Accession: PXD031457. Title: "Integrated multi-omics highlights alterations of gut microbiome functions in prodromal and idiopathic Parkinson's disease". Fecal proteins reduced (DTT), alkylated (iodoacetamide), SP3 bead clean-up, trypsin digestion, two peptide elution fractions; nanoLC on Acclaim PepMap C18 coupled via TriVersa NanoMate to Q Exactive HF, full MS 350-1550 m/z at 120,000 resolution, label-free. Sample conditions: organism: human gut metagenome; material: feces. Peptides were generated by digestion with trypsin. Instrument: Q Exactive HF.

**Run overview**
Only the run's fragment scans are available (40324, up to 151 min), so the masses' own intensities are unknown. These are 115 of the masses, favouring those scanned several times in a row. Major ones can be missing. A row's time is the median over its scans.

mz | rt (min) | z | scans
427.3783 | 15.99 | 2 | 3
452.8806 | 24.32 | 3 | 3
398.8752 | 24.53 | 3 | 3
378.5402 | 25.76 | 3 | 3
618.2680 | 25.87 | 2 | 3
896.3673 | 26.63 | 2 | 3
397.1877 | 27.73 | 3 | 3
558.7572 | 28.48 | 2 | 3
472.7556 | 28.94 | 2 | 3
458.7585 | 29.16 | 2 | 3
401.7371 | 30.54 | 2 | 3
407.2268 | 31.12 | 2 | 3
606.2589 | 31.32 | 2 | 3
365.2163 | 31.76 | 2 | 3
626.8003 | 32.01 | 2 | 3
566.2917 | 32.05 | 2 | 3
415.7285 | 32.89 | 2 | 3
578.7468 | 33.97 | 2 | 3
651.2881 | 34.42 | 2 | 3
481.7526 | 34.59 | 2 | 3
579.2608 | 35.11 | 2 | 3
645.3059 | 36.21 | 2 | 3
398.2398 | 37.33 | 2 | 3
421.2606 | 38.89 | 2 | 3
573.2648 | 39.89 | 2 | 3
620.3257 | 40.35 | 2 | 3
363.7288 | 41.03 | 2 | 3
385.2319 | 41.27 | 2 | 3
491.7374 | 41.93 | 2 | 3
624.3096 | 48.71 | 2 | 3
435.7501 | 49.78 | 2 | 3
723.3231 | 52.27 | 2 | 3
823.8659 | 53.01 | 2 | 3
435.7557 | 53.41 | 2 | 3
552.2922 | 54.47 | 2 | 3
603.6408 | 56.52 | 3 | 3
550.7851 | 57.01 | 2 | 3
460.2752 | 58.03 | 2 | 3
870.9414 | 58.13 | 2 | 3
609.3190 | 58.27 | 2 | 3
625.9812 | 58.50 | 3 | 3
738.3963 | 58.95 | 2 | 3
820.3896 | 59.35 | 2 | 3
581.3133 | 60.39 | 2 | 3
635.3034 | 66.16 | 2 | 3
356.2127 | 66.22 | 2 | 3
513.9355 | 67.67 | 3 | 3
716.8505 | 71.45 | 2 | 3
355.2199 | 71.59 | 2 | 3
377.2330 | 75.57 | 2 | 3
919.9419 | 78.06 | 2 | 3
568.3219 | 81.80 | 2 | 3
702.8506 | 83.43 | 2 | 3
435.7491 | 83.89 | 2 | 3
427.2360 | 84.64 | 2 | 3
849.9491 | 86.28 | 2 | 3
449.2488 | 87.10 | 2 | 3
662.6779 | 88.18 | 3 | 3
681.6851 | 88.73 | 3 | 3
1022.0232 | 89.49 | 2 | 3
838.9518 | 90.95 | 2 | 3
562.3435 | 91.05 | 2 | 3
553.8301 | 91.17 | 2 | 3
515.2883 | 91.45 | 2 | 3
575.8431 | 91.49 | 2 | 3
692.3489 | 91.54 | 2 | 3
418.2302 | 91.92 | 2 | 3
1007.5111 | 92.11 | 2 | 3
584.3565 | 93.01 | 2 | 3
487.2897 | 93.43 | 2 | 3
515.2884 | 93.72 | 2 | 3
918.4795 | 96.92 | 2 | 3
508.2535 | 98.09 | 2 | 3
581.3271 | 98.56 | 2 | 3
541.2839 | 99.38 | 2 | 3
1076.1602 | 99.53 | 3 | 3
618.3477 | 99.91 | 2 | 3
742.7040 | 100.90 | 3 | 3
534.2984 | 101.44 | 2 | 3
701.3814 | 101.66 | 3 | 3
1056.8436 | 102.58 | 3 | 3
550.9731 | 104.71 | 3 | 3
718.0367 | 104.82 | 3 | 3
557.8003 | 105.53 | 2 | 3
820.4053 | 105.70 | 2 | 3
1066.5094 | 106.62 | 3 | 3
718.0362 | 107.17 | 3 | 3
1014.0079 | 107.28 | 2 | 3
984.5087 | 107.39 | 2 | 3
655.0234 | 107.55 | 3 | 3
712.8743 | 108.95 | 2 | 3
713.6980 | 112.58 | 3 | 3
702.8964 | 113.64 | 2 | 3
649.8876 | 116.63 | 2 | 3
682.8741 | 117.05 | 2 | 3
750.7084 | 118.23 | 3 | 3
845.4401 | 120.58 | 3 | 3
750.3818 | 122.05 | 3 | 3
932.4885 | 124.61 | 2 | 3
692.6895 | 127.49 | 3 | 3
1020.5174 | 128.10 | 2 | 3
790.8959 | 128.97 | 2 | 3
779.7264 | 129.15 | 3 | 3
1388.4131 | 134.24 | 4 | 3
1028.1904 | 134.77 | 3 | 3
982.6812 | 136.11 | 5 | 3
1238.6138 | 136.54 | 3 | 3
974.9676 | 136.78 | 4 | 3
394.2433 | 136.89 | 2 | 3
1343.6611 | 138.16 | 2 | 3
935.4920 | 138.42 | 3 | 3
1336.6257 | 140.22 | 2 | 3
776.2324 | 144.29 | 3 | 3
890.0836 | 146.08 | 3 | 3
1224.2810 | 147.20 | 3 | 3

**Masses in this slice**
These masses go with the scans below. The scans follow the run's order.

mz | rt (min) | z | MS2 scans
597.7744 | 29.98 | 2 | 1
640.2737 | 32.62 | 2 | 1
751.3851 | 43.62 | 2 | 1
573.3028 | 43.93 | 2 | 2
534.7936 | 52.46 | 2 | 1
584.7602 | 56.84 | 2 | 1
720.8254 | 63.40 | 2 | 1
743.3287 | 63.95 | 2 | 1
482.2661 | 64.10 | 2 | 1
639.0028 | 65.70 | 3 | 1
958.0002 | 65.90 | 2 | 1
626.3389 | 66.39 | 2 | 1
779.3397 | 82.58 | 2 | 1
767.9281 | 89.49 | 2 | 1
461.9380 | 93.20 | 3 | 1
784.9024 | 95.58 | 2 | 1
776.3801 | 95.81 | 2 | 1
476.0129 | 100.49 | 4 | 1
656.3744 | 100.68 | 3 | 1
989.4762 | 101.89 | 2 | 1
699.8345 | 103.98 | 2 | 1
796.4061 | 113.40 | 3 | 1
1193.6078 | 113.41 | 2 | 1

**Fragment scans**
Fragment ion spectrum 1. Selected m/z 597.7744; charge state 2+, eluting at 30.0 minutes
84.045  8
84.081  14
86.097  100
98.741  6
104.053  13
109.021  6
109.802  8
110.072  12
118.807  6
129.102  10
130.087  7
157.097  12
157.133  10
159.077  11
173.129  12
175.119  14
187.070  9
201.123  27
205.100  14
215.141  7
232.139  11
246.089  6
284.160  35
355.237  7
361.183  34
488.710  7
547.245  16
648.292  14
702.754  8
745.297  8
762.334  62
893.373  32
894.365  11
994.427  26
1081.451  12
Labelled peaks: y1 = 175.12, y2 = 232.14, y3 = 361.18, y7 = 762.33, y8 = 893.37, y9 = 994.43, y10 = 1081.45, b2 = 201.12, b5 = 547.25, b6 = 648.29, y7-17 = 745.30, y9-18(2+) = 488.71, b3-18 = 284.16, a2 = 173.13, internal-AD-28 = 159.08, internal-AD = 187.07, internal-MN = 246.09, E-18 immonium = 84.05, L/I immonium = 86.10, M immonium = 104.05, y8 13C = 894.37
First choice: LSTMNTADEGR (99%)

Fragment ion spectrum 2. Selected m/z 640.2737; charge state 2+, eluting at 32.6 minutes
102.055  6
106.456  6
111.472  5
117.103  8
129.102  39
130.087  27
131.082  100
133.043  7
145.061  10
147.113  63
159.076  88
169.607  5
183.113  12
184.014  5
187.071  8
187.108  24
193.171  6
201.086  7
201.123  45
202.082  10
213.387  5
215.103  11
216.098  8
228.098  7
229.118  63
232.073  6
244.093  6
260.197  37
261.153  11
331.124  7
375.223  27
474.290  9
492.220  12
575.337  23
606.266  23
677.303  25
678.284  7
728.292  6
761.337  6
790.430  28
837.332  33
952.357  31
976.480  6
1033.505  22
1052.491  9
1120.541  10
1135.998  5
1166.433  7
Labelled peaks: y1 = 147.11, y2 = 261.15, y4 = 492.22, y5 = 606.27, y6 = 677.30, y7 = 837.33, y8 = 952.36, b2 = 229.12, y1-18 = 129.10, y1-17 = 130.09, a2 = 201.12, C(cam) immonium = 133.04
First choice: IDVDC(cam)ANC(cam)ANK (99%)
Further peaks fit a co-eluting peptide: SASGGESQTVDIK (2+), giving b2 = 159.08, y2 = 260.20, y3 = 375.22, y4 = 474.29, y5 = 575.34, y7 = 790.43, y9 = 976.48, y10 = 1033.51, y11 = 1120.54

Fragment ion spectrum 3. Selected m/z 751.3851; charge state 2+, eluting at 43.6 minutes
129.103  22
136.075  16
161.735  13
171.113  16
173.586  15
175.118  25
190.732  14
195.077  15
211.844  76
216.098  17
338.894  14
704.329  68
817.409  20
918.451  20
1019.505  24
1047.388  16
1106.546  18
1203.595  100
Labelled peaks: y1 = 175.12, y7 = 704.33, y8 = 817.41, y9 = 918.45, y10 = 1019.51, y11 = 1106.55, y12 = 1203.60, b2 = 171.11
First choice: LGQPSTTLSGGEAQR (99%)

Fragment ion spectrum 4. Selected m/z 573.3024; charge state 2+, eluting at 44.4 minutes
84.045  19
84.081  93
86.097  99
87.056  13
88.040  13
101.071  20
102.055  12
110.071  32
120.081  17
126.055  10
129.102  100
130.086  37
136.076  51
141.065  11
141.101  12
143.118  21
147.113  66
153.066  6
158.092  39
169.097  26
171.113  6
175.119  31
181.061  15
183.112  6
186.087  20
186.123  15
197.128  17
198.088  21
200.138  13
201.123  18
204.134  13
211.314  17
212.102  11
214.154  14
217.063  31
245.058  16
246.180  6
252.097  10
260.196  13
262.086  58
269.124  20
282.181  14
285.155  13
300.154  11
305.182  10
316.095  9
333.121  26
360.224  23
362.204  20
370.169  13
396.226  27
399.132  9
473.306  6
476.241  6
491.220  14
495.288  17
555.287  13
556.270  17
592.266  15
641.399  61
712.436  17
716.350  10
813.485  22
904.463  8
Labelled peaks: y1 = 147.11, y2 = 246.18, y3 = 360.22, y4 = 473.31, y6 = 641.40, y7 = 712.44, y8 = 813.49, b2 = 262.09, b3 = 333.12, y1-18 = 129.10, y1-17 = 130.09, b2-64 = 198.09, b2-17 = 245.06, b3-64 = 269.12, b3-17 = 316.10, b4-64 = 370.17, internal-PAI = 282.18, internal-PAIN = 396.23, internal-PAINV = 495.29, K-17 immonium = 84.08, L/I immonium = 86.10, N immonium = 87.06
First choice: M(ox)NATAPAINVK (99%)

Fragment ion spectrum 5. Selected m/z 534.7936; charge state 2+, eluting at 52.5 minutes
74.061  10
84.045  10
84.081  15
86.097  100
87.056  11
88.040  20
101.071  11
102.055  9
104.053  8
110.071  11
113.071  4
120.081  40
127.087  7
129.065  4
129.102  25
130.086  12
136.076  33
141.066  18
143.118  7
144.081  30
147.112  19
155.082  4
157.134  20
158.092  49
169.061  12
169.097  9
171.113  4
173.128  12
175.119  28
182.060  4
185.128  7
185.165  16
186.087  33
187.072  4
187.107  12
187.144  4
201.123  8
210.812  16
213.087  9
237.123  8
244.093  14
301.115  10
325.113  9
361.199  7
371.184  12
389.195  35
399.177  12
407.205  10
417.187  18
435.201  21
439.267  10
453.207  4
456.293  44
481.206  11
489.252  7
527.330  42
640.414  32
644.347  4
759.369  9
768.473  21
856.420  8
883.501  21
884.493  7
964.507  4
Labelled peaks: y1 = 175.12, y4 = 456.29, y5 = 527.33, y6 = 640.41, y7 = 768.47, y8 = 883.50, b2 = 186.09, b3 = 301.12, y4-17 = 439.27, b2-17 = 169.06, a1 = 87.06, a2 = 158.09, Q-17 immonium = 84.05, L/I immonium = 86.10, D immonium = 88.04, Q immonium = 101.07, y8 13C = 884.49
First choice: NADQLAPALR (99%)

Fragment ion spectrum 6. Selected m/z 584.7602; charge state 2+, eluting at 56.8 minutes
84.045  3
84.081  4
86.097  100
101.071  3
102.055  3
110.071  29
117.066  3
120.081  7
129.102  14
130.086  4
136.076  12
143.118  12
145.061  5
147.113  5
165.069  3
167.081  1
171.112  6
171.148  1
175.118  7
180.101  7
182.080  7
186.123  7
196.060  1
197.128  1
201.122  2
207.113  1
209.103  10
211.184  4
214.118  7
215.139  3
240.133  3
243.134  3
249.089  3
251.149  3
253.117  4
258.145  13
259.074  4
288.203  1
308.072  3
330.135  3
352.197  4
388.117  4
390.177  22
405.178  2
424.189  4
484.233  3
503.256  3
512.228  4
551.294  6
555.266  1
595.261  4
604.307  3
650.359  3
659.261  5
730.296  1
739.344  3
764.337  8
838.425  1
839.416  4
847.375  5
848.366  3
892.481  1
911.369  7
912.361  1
Labelled peaks: y1 = 182.08, y2 = 253.12, y3 = 390.18, y4 = 503.26, y5 = 604.31, y6 = 764.34, y7 = 911.37, b2 = 145.06, b3 = 258.15, b4 = 405.18, y7-64 = 847.38, b3-18 = 240.13, a2 = 117.07, internal-GI-28 = 143.12, internal-GI = 171.11, internal-TI-18 = 197.13, internal-HA = 209.10, internal-TI = 215.14, internal-IH = 251.15, internal-M(ox)C(cam) = 308.07, internal-TIH = 352.20, internal-C(cam)TIH = 512.23, L/I immonium = 86.10, H immonium = 110.07, Y immonium = 136.08, y7-64 13C = 848.37, y7 13C = 912.36
First choice: SGIM(ox)C(cam)TIHAY (99%)

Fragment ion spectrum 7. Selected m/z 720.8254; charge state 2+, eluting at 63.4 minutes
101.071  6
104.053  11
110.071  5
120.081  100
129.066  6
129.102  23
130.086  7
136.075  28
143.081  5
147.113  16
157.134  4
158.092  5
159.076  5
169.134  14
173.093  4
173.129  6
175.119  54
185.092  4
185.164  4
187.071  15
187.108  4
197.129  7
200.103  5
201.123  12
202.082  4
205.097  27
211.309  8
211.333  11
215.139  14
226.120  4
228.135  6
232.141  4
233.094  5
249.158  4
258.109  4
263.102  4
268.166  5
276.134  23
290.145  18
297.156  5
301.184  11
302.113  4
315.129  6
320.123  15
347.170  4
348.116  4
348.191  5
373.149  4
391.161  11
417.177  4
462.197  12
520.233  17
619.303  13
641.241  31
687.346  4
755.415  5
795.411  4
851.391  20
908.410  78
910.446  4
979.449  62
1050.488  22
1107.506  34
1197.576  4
Labelled peaks: y1 = 175.12, y2 = 290.15, y4 = 520.23, y5 = 619.30, y7 = 851.39, y8 = 908.41, y9 = 979.45, y10 = 1050.49, y11 = 1107.51, b2 = 187.07, b4 = 391.16, b5 = 462.20, y1-17 = 158.09, b4-18 = 373.15, a2 = 159.08, internal-GA-28 = 101.07, internal-GA = 129.07, internal-AA = 143.08, internal-TV-28 = 173.13, internal-GAA = 200.10, internal-TV = 201.12, internal-FG = 205.10, internal-MT = 233.09, internal-DF = 263.10, internal-FGA = 276.13, internal-DFG = 320.12, internal-FGAA = 347.17, M immonium = 104.05, F immonium = 120.08
First choice: ADFGAAGMTVTEDR (99%)

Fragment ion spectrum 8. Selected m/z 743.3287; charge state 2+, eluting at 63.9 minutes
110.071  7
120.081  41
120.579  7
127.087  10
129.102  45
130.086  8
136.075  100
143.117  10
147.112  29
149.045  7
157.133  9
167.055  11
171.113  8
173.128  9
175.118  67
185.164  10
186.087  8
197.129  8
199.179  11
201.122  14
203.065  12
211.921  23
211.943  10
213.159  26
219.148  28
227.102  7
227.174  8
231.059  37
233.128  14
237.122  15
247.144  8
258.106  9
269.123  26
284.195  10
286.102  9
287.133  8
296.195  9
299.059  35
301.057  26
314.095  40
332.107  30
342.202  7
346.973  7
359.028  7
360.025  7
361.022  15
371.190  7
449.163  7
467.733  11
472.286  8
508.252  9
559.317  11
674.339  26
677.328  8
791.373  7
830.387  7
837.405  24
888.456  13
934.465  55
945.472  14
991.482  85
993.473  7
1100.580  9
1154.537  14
Labelled peaks: y1 = 175.12, y4 = 472.29, y5 = 559.32, y6 = 674.34, y7 = 837.41, y8 = 934.47, y8(2+) = 467.73, y9 = 991.48, y10 = 1154.54, b2 = 231.06, b3 = 332.11, b3-18 = 314.10, a2 = 203.07, internal-SL-28 = 173.13, internal-SL = 201.12, Y immonium = 136.08
First choice: DDTYGPYS(fo)SPSLR (85%) / DDTYGPYSS(fo)PSLR (5%)
These differ only in where the modification sits.

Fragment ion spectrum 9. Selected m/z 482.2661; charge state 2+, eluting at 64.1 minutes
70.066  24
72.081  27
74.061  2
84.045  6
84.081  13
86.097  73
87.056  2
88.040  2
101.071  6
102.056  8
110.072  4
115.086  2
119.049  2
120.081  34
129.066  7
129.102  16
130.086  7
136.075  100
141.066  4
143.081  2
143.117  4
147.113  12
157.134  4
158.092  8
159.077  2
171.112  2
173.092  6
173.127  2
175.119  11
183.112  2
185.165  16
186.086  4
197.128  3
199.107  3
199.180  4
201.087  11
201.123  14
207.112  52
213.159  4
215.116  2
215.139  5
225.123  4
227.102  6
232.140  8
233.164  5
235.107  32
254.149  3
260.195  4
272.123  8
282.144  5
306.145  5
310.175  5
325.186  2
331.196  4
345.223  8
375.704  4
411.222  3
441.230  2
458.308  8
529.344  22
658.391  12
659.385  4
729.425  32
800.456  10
Labelled peaks: y1 = 175.12, y2 = 232.14, y3 = 345.22, y4 = 458.31, y5 = 529.34, y6 = 658.39, y7 = 729.43, y8 = 800.46, b2 = 235.11, b3 = 306.15, y1-17 = 158.09, y2-17 = 215.12, a2 = 207.11, internal-AA-28 = 115.09, internal-AA = 143.08, internal-LG-28 = 143.12, internal-LG = 171.11, internal-AE-28 = 173.09, internal-AE = 201.09, internal-AAE = 272.12, E-18 immonium = 84.05, L/I immonium = 86.10, E immonium = 102.06, Y immonium = 136.08, y6 13C = 659.39
First choice: YAAEALLGR (99%)

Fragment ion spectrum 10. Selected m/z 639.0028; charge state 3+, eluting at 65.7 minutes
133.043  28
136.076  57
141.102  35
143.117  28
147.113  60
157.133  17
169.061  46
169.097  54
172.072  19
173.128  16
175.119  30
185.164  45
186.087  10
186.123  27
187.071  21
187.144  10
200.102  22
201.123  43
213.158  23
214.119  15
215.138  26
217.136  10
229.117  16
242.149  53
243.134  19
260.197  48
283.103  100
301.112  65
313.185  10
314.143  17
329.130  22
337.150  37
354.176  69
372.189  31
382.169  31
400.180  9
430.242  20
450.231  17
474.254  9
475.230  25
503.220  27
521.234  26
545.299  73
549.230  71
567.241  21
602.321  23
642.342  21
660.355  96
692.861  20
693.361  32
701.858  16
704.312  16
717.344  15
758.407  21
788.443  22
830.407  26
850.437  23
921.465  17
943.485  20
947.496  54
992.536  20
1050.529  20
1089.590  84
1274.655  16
Labelled peaks: y1 = 147.11, y2 = 260.20, y6 = 660.36, y7 = 788.44, y9 = 992.54, y10 = 1089.59, y10(2+) = 545.30, y11(2+) = 602.32, y12 = 1274.66, y13(2+) = 701.86, y14(2+) = 758.41, b2 = 187.07, b3 = 301.11, b4 = 400.18, y6-18 = 642.34, y13-18(2+) = 692.86, y13-17(2+) = 693.36, b2-18 = 169.06, b3-18 = 283.10, b4-18 = 382.17, a4 = 372.19, internal-GN = 172.07, internal-VI-28 = 185.16, internal-AN = 186.09, internal-NV-28 = 186.12, internal-QA = 200.10, internal-VI = 213.16, internal-NV = 214.12, internal-EI-28 = 215.14, internal-IQ = 242.15, internal-EI = 243.13, internal-IQA = 313.19, internal-QAN = 314.14, internal-PGFK = 430.24
First choice: EGNVIQANPGFKPSSEIK (99%)

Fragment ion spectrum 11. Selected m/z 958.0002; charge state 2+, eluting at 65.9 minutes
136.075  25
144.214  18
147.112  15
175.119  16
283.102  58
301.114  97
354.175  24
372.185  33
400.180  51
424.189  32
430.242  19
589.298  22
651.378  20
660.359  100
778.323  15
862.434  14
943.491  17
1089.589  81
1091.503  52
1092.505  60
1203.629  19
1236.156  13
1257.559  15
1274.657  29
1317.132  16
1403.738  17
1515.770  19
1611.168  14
The same neutral mass as scan 10, at another charge and at about the same time. Shared peaks include that scan's b3, b4, y1, y6, y10 and y12.
Labelled peaks: y1 = 147.11, y6 = 660.36, y10 = 1089.59, y11 = 1203.63, y12 = 1274.66, b3 = 301.11, b4 = 400.18, b3-18 = 283.10, a4 = 372.19, internal-PGFK = 430.24
First choice: EGNVIQANPGFKPSSEIK (90%)

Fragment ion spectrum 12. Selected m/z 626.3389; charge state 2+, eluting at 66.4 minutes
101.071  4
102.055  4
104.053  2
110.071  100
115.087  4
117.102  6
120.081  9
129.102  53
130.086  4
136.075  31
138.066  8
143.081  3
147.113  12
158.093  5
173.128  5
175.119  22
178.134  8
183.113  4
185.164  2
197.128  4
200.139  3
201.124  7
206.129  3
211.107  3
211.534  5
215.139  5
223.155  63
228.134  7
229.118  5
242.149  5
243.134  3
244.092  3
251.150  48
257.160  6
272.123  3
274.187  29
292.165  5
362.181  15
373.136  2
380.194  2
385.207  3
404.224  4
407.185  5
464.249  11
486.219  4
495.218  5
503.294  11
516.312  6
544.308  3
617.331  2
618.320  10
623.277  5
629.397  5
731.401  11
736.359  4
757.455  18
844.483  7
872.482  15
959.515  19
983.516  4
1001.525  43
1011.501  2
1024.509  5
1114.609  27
Labelled peaks: y1 = 175.12, y2 = 274.19, y4 = 516.31, y5 = 629.40, y6 = 757.46, y7 = 872.48, y8 = 1001.53, y9 = 1114.61, b2 = 251.15, b3 = 380.19, b4 = 495.22, b5 = 623.28, b6 = 736.36, y1-17 = 158.09, y2-17 = 257.16, y8-18 = 983.52, b3-18 = 362.18, a2 = 223.16, parent-18(2+) = 617.33, internal-EV-28 = 201.12, internal-EV-18 = 211.11, internal-LE-28 = 215.14, internal-EV = 229.12, internal-QI = 242.15, internal-LE = 243.13, internal-DQ = 244.09, internal-EDQ = 373.14, internal-LEDQ = 486.22, Q immonium = 101.07, E immonium = 102.06, H immonium = 110.07
First choice: HLEDQILEVR (99%)

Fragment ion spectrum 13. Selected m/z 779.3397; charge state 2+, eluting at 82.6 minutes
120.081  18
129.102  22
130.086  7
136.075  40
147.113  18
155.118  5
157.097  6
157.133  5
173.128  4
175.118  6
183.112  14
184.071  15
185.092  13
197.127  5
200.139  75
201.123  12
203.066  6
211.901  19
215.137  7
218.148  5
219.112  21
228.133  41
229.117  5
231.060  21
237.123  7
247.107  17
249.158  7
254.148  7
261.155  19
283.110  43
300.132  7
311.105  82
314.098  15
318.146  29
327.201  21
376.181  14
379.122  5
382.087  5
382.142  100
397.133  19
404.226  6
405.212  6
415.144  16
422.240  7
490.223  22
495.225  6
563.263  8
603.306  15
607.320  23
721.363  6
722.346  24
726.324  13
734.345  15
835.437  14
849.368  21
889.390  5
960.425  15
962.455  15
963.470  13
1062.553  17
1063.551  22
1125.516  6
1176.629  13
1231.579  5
Labelled peaks: y1 = 147.11, y3 = 261.16, y4 = 376.18, y5 = 490.22, y6 = 603.31, y7 = 734.35, y8 = 849.37, y9 = 962.46, y10 = 1125.52, y10(2+) = 563.26, b2 = 231.06, y1-18 = 129.10, y1-17 = 130.09, b3-18 = 314.10, b4-18 = 415.14, a2 = 203.07, Y immonium = 136.08, y9 13C = 963.47
First choice: DDTTYIDMLNDGGK (99%)

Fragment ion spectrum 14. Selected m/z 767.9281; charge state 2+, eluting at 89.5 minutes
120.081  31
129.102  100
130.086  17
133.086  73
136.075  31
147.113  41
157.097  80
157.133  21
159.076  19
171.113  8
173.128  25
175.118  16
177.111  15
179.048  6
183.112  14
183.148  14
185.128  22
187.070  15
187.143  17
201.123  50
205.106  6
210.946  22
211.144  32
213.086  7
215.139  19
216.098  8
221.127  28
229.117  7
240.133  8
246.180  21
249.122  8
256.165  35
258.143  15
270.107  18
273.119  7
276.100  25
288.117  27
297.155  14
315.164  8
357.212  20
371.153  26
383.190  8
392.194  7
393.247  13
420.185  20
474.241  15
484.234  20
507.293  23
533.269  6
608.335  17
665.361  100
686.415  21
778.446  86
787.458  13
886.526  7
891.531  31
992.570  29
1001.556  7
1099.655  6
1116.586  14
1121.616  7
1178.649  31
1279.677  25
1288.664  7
Labelled peaks: y1 = 147.11, y2 = 246.18, y3 = 393.25, y4 = 507.29, y5 = 608.34, y6 = 665.36, y7 = 778.45, y8 = 891.53, y9 = 992.57, y10 = 1121.62, y11 = 1178.65, y12 = 1279.68, b2 = 157.10, b3 = 256.17, b4 = 357.21, y1-17 = 130.09, a2 = 129.10, internal-TG = 159.08, internal-IG = 171.11, internal-VT-28 = 173.13, internal-VT-18 = 183.11, internal-GE = 187.07, internal-TI-28 = 187.14, internal-VT = 201.12, internal-TI = 215.14, internal-TN = 216.10, internal-VTG-18 = 240.13, internal-VTG = 258.14, internal-TGE-18 = 270.11, internal-GTN = 273.12, internal-TGE = 288.12, internal-GTNF = 420.19, F immonium = 120.08
First choice: GVVTGETIIGTNFVK (99%)

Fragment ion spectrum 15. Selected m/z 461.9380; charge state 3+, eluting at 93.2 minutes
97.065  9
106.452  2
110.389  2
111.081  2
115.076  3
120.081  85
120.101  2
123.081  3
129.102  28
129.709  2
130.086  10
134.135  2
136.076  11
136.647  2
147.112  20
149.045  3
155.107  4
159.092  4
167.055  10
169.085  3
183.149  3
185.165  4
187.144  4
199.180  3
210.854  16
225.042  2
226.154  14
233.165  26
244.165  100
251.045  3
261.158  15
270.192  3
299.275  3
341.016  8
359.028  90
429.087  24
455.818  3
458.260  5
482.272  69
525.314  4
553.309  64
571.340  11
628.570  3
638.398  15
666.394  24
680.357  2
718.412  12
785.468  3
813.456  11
Labelled peaks: y1 = 147.11, y2 = 244.17, y4 = 458.26, y5 = 571.34, y6 = 718.41, b2 = 270.19, b4 = 482.27, b5 = 553.31, b6 = 666.39, b7 = 813.46, y1-18 = 129.10, y1-17 = 130.09, y2-18 = 226.15, a5 = 525.31, a6 = 638.40, a7 = 785.47, internal-IF-28 = 233.17, internal-IF = 261.16, F immonium = 120.08
First choice: RLPDAIFIVDPK (99%)

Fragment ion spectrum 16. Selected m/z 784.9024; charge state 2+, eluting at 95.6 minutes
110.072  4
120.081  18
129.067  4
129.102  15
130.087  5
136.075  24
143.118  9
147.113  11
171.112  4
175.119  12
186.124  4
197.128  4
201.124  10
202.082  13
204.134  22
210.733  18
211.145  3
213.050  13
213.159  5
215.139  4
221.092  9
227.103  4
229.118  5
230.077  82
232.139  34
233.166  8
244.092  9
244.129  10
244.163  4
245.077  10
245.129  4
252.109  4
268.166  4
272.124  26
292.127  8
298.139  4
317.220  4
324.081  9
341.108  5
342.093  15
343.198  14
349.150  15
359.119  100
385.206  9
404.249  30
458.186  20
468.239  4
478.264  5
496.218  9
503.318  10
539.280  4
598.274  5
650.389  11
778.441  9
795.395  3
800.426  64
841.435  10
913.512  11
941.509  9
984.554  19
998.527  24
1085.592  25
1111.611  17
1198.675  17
Labelled peaks: y1 = 147.11, y2 = 204.13, y3 = 317.22, y4 = 404.25, y5 = 503.32, y6 = 650.39, y7 = 778.44, y8 = 941.51, y9 = 998.53, y10 = 1111.61, b2 = 230.08, b3 = 359.12, b4 = 458.19, y1-18 = 129.10, y1-17 = 130.09, y2-18 = 186.12, b2-17 = 213.05, b3-18 = 341.11, b3-17 = 342.09, a2 = 202.08, internal-IG-28 = 143.12, internal-IG = 171.11, internal-SL = 201.12, internal-VI = 213.16, internal-GY = 221.09, internal-EV = 229.12, internal-DE = 245.08, internal-YQ = 292.13, internal-GYQ = 349.15, internal-GYQF = 496.22, F immonium = 120.08, Y immonium = 136.08
First choice: NDEVIGYQFVSLGK (99%)

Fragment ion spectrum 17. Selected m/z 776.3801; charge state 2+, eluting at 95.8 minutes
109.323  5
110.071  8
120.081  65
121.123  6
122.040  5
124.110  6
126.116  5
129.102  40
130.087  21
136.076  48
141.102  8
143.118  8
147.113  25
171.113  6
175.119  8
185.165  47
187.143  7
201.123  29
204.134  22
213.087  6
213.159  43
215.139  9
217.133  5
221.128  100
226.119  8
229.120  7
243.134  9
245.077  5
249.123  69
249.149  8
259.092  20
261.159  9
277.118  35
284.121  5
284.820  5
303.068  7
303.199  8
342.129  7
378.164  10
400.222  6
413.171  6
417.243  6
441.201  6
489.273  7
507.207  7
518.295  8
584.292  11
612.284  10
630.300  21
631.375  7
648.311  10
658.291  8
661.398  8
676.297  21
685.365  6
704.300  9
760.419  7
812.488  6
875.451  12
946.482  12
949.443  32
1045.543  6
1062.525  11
Labelled peaks: y1 = 147.11, y2 = 204.13, y3 = 303.20, y4 = 417.24, y5 = 518.30, y6 = 631.38, y7 = 760.42, y8 = 875.45, y9 = 946.48, y10 = 1045.54, b2 = 249.12, b3 = 378.16, b4 = 507.21, y1-18 = 129.10, y1-17 = 130.09, y4-17 = 400.22, a2 = 221.13, F immonium = 120.08
First choice: TFEEVADELTNVGK (99%)

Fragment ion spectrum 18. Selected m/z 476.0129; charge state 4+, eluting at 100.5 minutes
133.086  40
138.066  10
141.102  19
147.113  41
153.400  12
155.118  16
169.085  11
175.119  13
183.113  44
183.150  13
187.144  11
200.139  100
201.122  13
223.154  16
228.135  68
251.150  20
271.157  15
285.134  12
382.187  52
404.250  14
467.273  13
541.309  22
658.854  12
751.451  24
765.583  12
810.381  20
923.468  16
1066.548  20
Labelled peaks: y1 = 147.11, y4 = 404.25, y5 = 541.31, y5(2+) = 271.16, y7 = 751.45, y7(3+) = 251.15, y10 = 1066.55, y12(2+) = 658.85, b2 = 228.14, y2-17 = 201.12, a2 = 200.14, internal-FH = 285.13, internal-PFH = 382.19
First choice: INIPFHIAEDPLHSVAK (90%)

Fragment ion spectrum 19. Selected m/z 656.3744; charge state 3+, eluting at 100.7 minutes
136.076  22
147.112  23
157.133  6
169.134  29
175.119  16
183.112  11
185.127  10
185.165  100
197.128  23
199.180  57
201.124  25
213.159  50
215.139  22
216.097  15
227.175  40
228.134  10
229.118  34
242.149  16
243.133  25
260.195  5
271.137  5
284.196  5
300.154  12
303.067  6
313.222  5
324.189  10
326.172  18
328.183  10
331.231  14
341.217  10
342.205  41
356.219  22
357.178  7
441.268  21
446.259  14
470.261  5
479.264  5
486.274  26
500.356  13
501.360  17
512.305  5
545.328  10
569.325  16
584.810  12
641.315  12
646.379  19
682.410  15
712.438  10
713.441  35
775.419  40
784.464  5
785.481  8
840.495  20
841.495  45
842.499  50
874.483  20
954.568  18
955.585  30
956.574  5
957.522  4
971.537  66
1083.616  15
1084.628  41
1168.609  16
Labelled peaks: y1 = 147.11, y2 = 260.20, y3 = 331.23, y4 = 446.26, y5 = 545.33, y6 = 646.38, y7 = 775.42, y8 = 874.48, y9 = 971.54, y9(2+) = 486.27, b2 = 213.16, b3 = 342.21, b4 = 441.27, b7 = 682.41, y3-18 = 313.22, y11-18 = 1168.61, y11-18(2+) = 584.81, b3-18 = 324.19, a2 = 185.17, internal-AGV = 228.13, internal-IAG = 242.15, internal-GVN = 271.14, internal-VIA = 284.20, internal-DAI = 300.15, internal-PVE = 326.17, internal-VEV = 328.18, internal-VIAG = 341.22, internal-PVETVD = 641.32
First choice: LVEVIAGVNTPVETVDAIK (99%)

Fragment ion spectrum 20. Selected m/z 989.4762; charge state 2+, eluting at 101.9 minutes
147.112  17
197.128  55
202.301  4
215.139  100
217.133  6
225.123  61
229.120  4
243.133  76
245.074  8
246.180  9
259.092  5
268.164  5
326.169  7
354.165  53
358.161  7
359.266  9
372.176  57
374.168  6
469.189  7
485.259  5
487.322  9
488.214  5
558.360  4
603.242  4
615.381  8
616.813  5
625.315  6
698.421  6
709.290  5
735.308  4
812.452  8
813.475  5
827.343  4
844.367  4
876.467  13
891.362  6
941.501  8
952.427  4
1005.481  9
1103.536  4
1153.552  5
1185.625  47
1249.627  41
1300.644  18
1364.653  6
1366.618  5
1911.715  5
Labelled peaks: y1 = 147.11, y2 = 246.18, y3 = 359.27, y4 = 487.32, y5 = 558.36, y6 = 615.38, y8 = 876.47, y11 = 1249.63, y11(2+) = 625.32, y12 = 1364.65, b2 = 243.13, b3 = 372.18, b4 = 485.26, y7-64 = 698.42, y8-64 = 812.45, y9-64 = 941.50, y11-64 = 1185.63, y12-64 = 1300.64, b2-18 = 225.12, b3-18 = 354.17, a2 = 215.14, internal-ED = 245.07, internal-LED = 358.16, internal-PFE = 374.17, internal-PFEN = 488.21
First choice: EIELEDPFENM(ox)GAQLVK (99%)

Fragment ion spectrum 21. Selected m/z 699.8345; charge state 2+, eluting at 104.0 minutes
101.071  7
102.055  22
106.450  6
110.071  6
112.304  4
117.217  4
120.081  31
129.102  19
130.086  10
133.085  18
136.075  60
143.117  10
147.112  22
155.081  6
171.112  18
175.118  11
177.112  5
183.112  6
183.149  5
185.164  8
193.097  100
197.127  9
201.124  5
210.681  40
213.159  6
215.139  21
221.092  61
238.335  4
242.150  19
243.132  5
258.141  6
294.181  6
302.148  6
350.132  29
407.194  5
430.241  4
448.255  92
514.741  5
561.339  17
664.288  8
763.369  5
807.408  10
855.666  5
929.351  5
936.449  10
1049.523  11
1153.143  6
Labelled peaks: y1 = 147.11, y2 = 294.18, y4 = 448.26, y5 = 561.34, y7 = 807.41, y8 = 936.45, y9 = 1049.52, b2 = 221.09, b3 = 350.13, y1-18 = 129.10, y1-17 = 130.09, y4-18 = 430.24, a2 = 193.10, internal-PG = 155.08, internal-EL-28 = 215.14, internal-EL = 243.13, internal-PGF = 302.15, E immonium = 102.06, F immonium = 120.08, Y immonium = 136.08
First choice: GYELEMDLPGFK (99%)

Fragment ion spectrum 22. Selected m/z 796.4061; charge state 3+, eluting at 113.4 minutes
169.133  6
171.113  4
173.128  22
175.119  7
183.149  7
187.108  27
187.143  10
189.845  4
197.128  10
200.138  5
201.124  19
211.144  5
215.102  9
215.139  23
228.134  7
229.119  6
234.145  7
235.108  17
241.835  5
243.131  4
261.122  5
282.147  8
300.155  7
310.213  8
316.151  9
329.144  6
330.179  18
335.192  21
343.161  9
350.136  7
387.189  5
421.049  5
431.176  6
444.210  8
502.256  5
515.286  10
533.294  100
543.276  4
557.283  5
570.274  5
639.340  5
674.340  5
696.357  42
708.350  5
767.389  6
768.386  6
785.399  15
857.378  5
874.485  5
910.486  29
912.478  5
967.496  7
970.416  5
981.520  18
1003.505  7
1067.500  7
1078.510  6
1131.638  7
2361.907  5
Labelled peaks: y2 = 234.15, y3 = 335.19, y5 = 533.29, y6 = 696.36, y8 = 910.49, y9 = 981.52, b2 = 215.14, b5 = 557.28, b7 = 785.40, y5-18 = 515.29, b2-18 = 197.13, b3-18 = 310.21, b6-17 = 639.34, b7-18 = 767.39, b7-17 = 768.39, b9-18 = 967.50, a2 = 187.14, internal-LS-28 = 173.13, internal-DV-28 = 187.11, internal-LN-28 = 200.14, internal-LS = 201.12, internal-DV = 215.10, internal-LN = 228.13, internal-VE = 229.12, internal-EL = 243.13, internal-YP = 261.12, internal-PTT-18 = 282.15, internal-PTT = 300.16, internal-NDV = 329.14, internal-LND = 343.16, internal-SDF = 350.14, internal-PTTS = 387.19, internal-TLND = 444.21
First choice: ITLNDVELSASDFAITYPTTSK as its M+1 isotope (90%)

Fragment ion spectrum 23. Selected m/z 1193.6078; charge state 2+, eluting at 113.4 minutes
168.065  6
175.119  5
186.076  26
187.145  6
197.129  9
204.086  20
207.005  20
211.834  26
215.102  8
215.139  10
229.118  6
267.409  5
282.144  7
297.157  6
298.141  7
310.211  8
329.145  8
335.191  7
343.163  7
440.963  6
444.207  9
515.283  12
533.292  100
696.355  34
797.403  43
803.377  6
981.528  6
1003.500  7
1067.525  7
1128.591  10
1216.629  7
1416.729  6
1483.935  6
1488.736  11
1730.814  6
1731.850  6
Labelled peaks: y3 = 335.19, y5 = 533.29, y6 = 696.36, y7 = 797.40, y9 = 981.53, y10 = 1128.59, y14 = 1488.74, b2 = 215.14, y5-18 = 515.28, b2-18 = 197.13, b3-18 = 310.21, a2 = 187.15, internal-DV = 215.10, internal-VE = 229.12, internal-NDV = 329.15, internal-LND = 343.16, internal-TLND = 444.21
First choice: ITLNDVELSASDFAITYPTTSK (90%)

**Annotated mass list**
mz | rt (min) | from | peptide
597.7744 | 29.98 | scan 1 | LSTMNTADEGR
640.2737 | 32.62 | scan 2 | IDVDC(cam)ANC(cam)ANK
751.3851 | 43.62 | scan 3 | LGQPSTTLSGGEAQR
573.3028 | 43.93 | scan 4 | M(ox)NATAPAINVK
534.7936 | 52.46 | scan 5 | NADQLAPALR
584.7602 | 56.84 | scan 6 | SGIM(ox)C(cam)TIHAY
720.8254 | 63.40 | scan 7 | ADFGAAGMTVTEDR
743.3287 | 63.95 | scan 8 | DDTYGPYS(fo)SPSLR (site uncertain)
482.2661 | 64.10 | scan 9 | YAAEALLGR
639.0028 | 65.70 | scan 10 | EGNVIQANPGFKPSSEIK
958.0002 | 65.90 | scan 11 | EGNVIQANPGFKPSSEIK
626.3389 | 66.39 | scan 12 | HLEDQILEVR
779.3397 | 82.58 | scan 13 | DDTTYIDMLNDGGK
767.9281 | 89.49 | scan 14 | GVVTGETIIGTNFVK
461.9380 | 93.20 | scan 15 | RLPDAIFIVDPK
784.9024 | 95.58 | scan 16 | NDEVIGYQFVSLGK
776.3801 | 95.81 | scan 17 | TFEEVADELTNVGK
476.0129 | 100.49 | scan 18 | INIPFHIAEDPLHSVAK
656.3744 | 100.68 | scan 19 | LVEVIAGVNTPVETVDAIK
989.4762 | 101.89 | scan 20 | EIELEDPFENM(ox)GAQLVK
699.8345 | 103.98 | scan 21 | GYELEMDLPGFK
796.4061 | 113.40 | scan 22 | ITLNDVELSASDFAITYPTTSK as its M+1 isotope
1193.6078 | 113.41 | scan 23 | ITLNDVELSASDFAITYPTTSK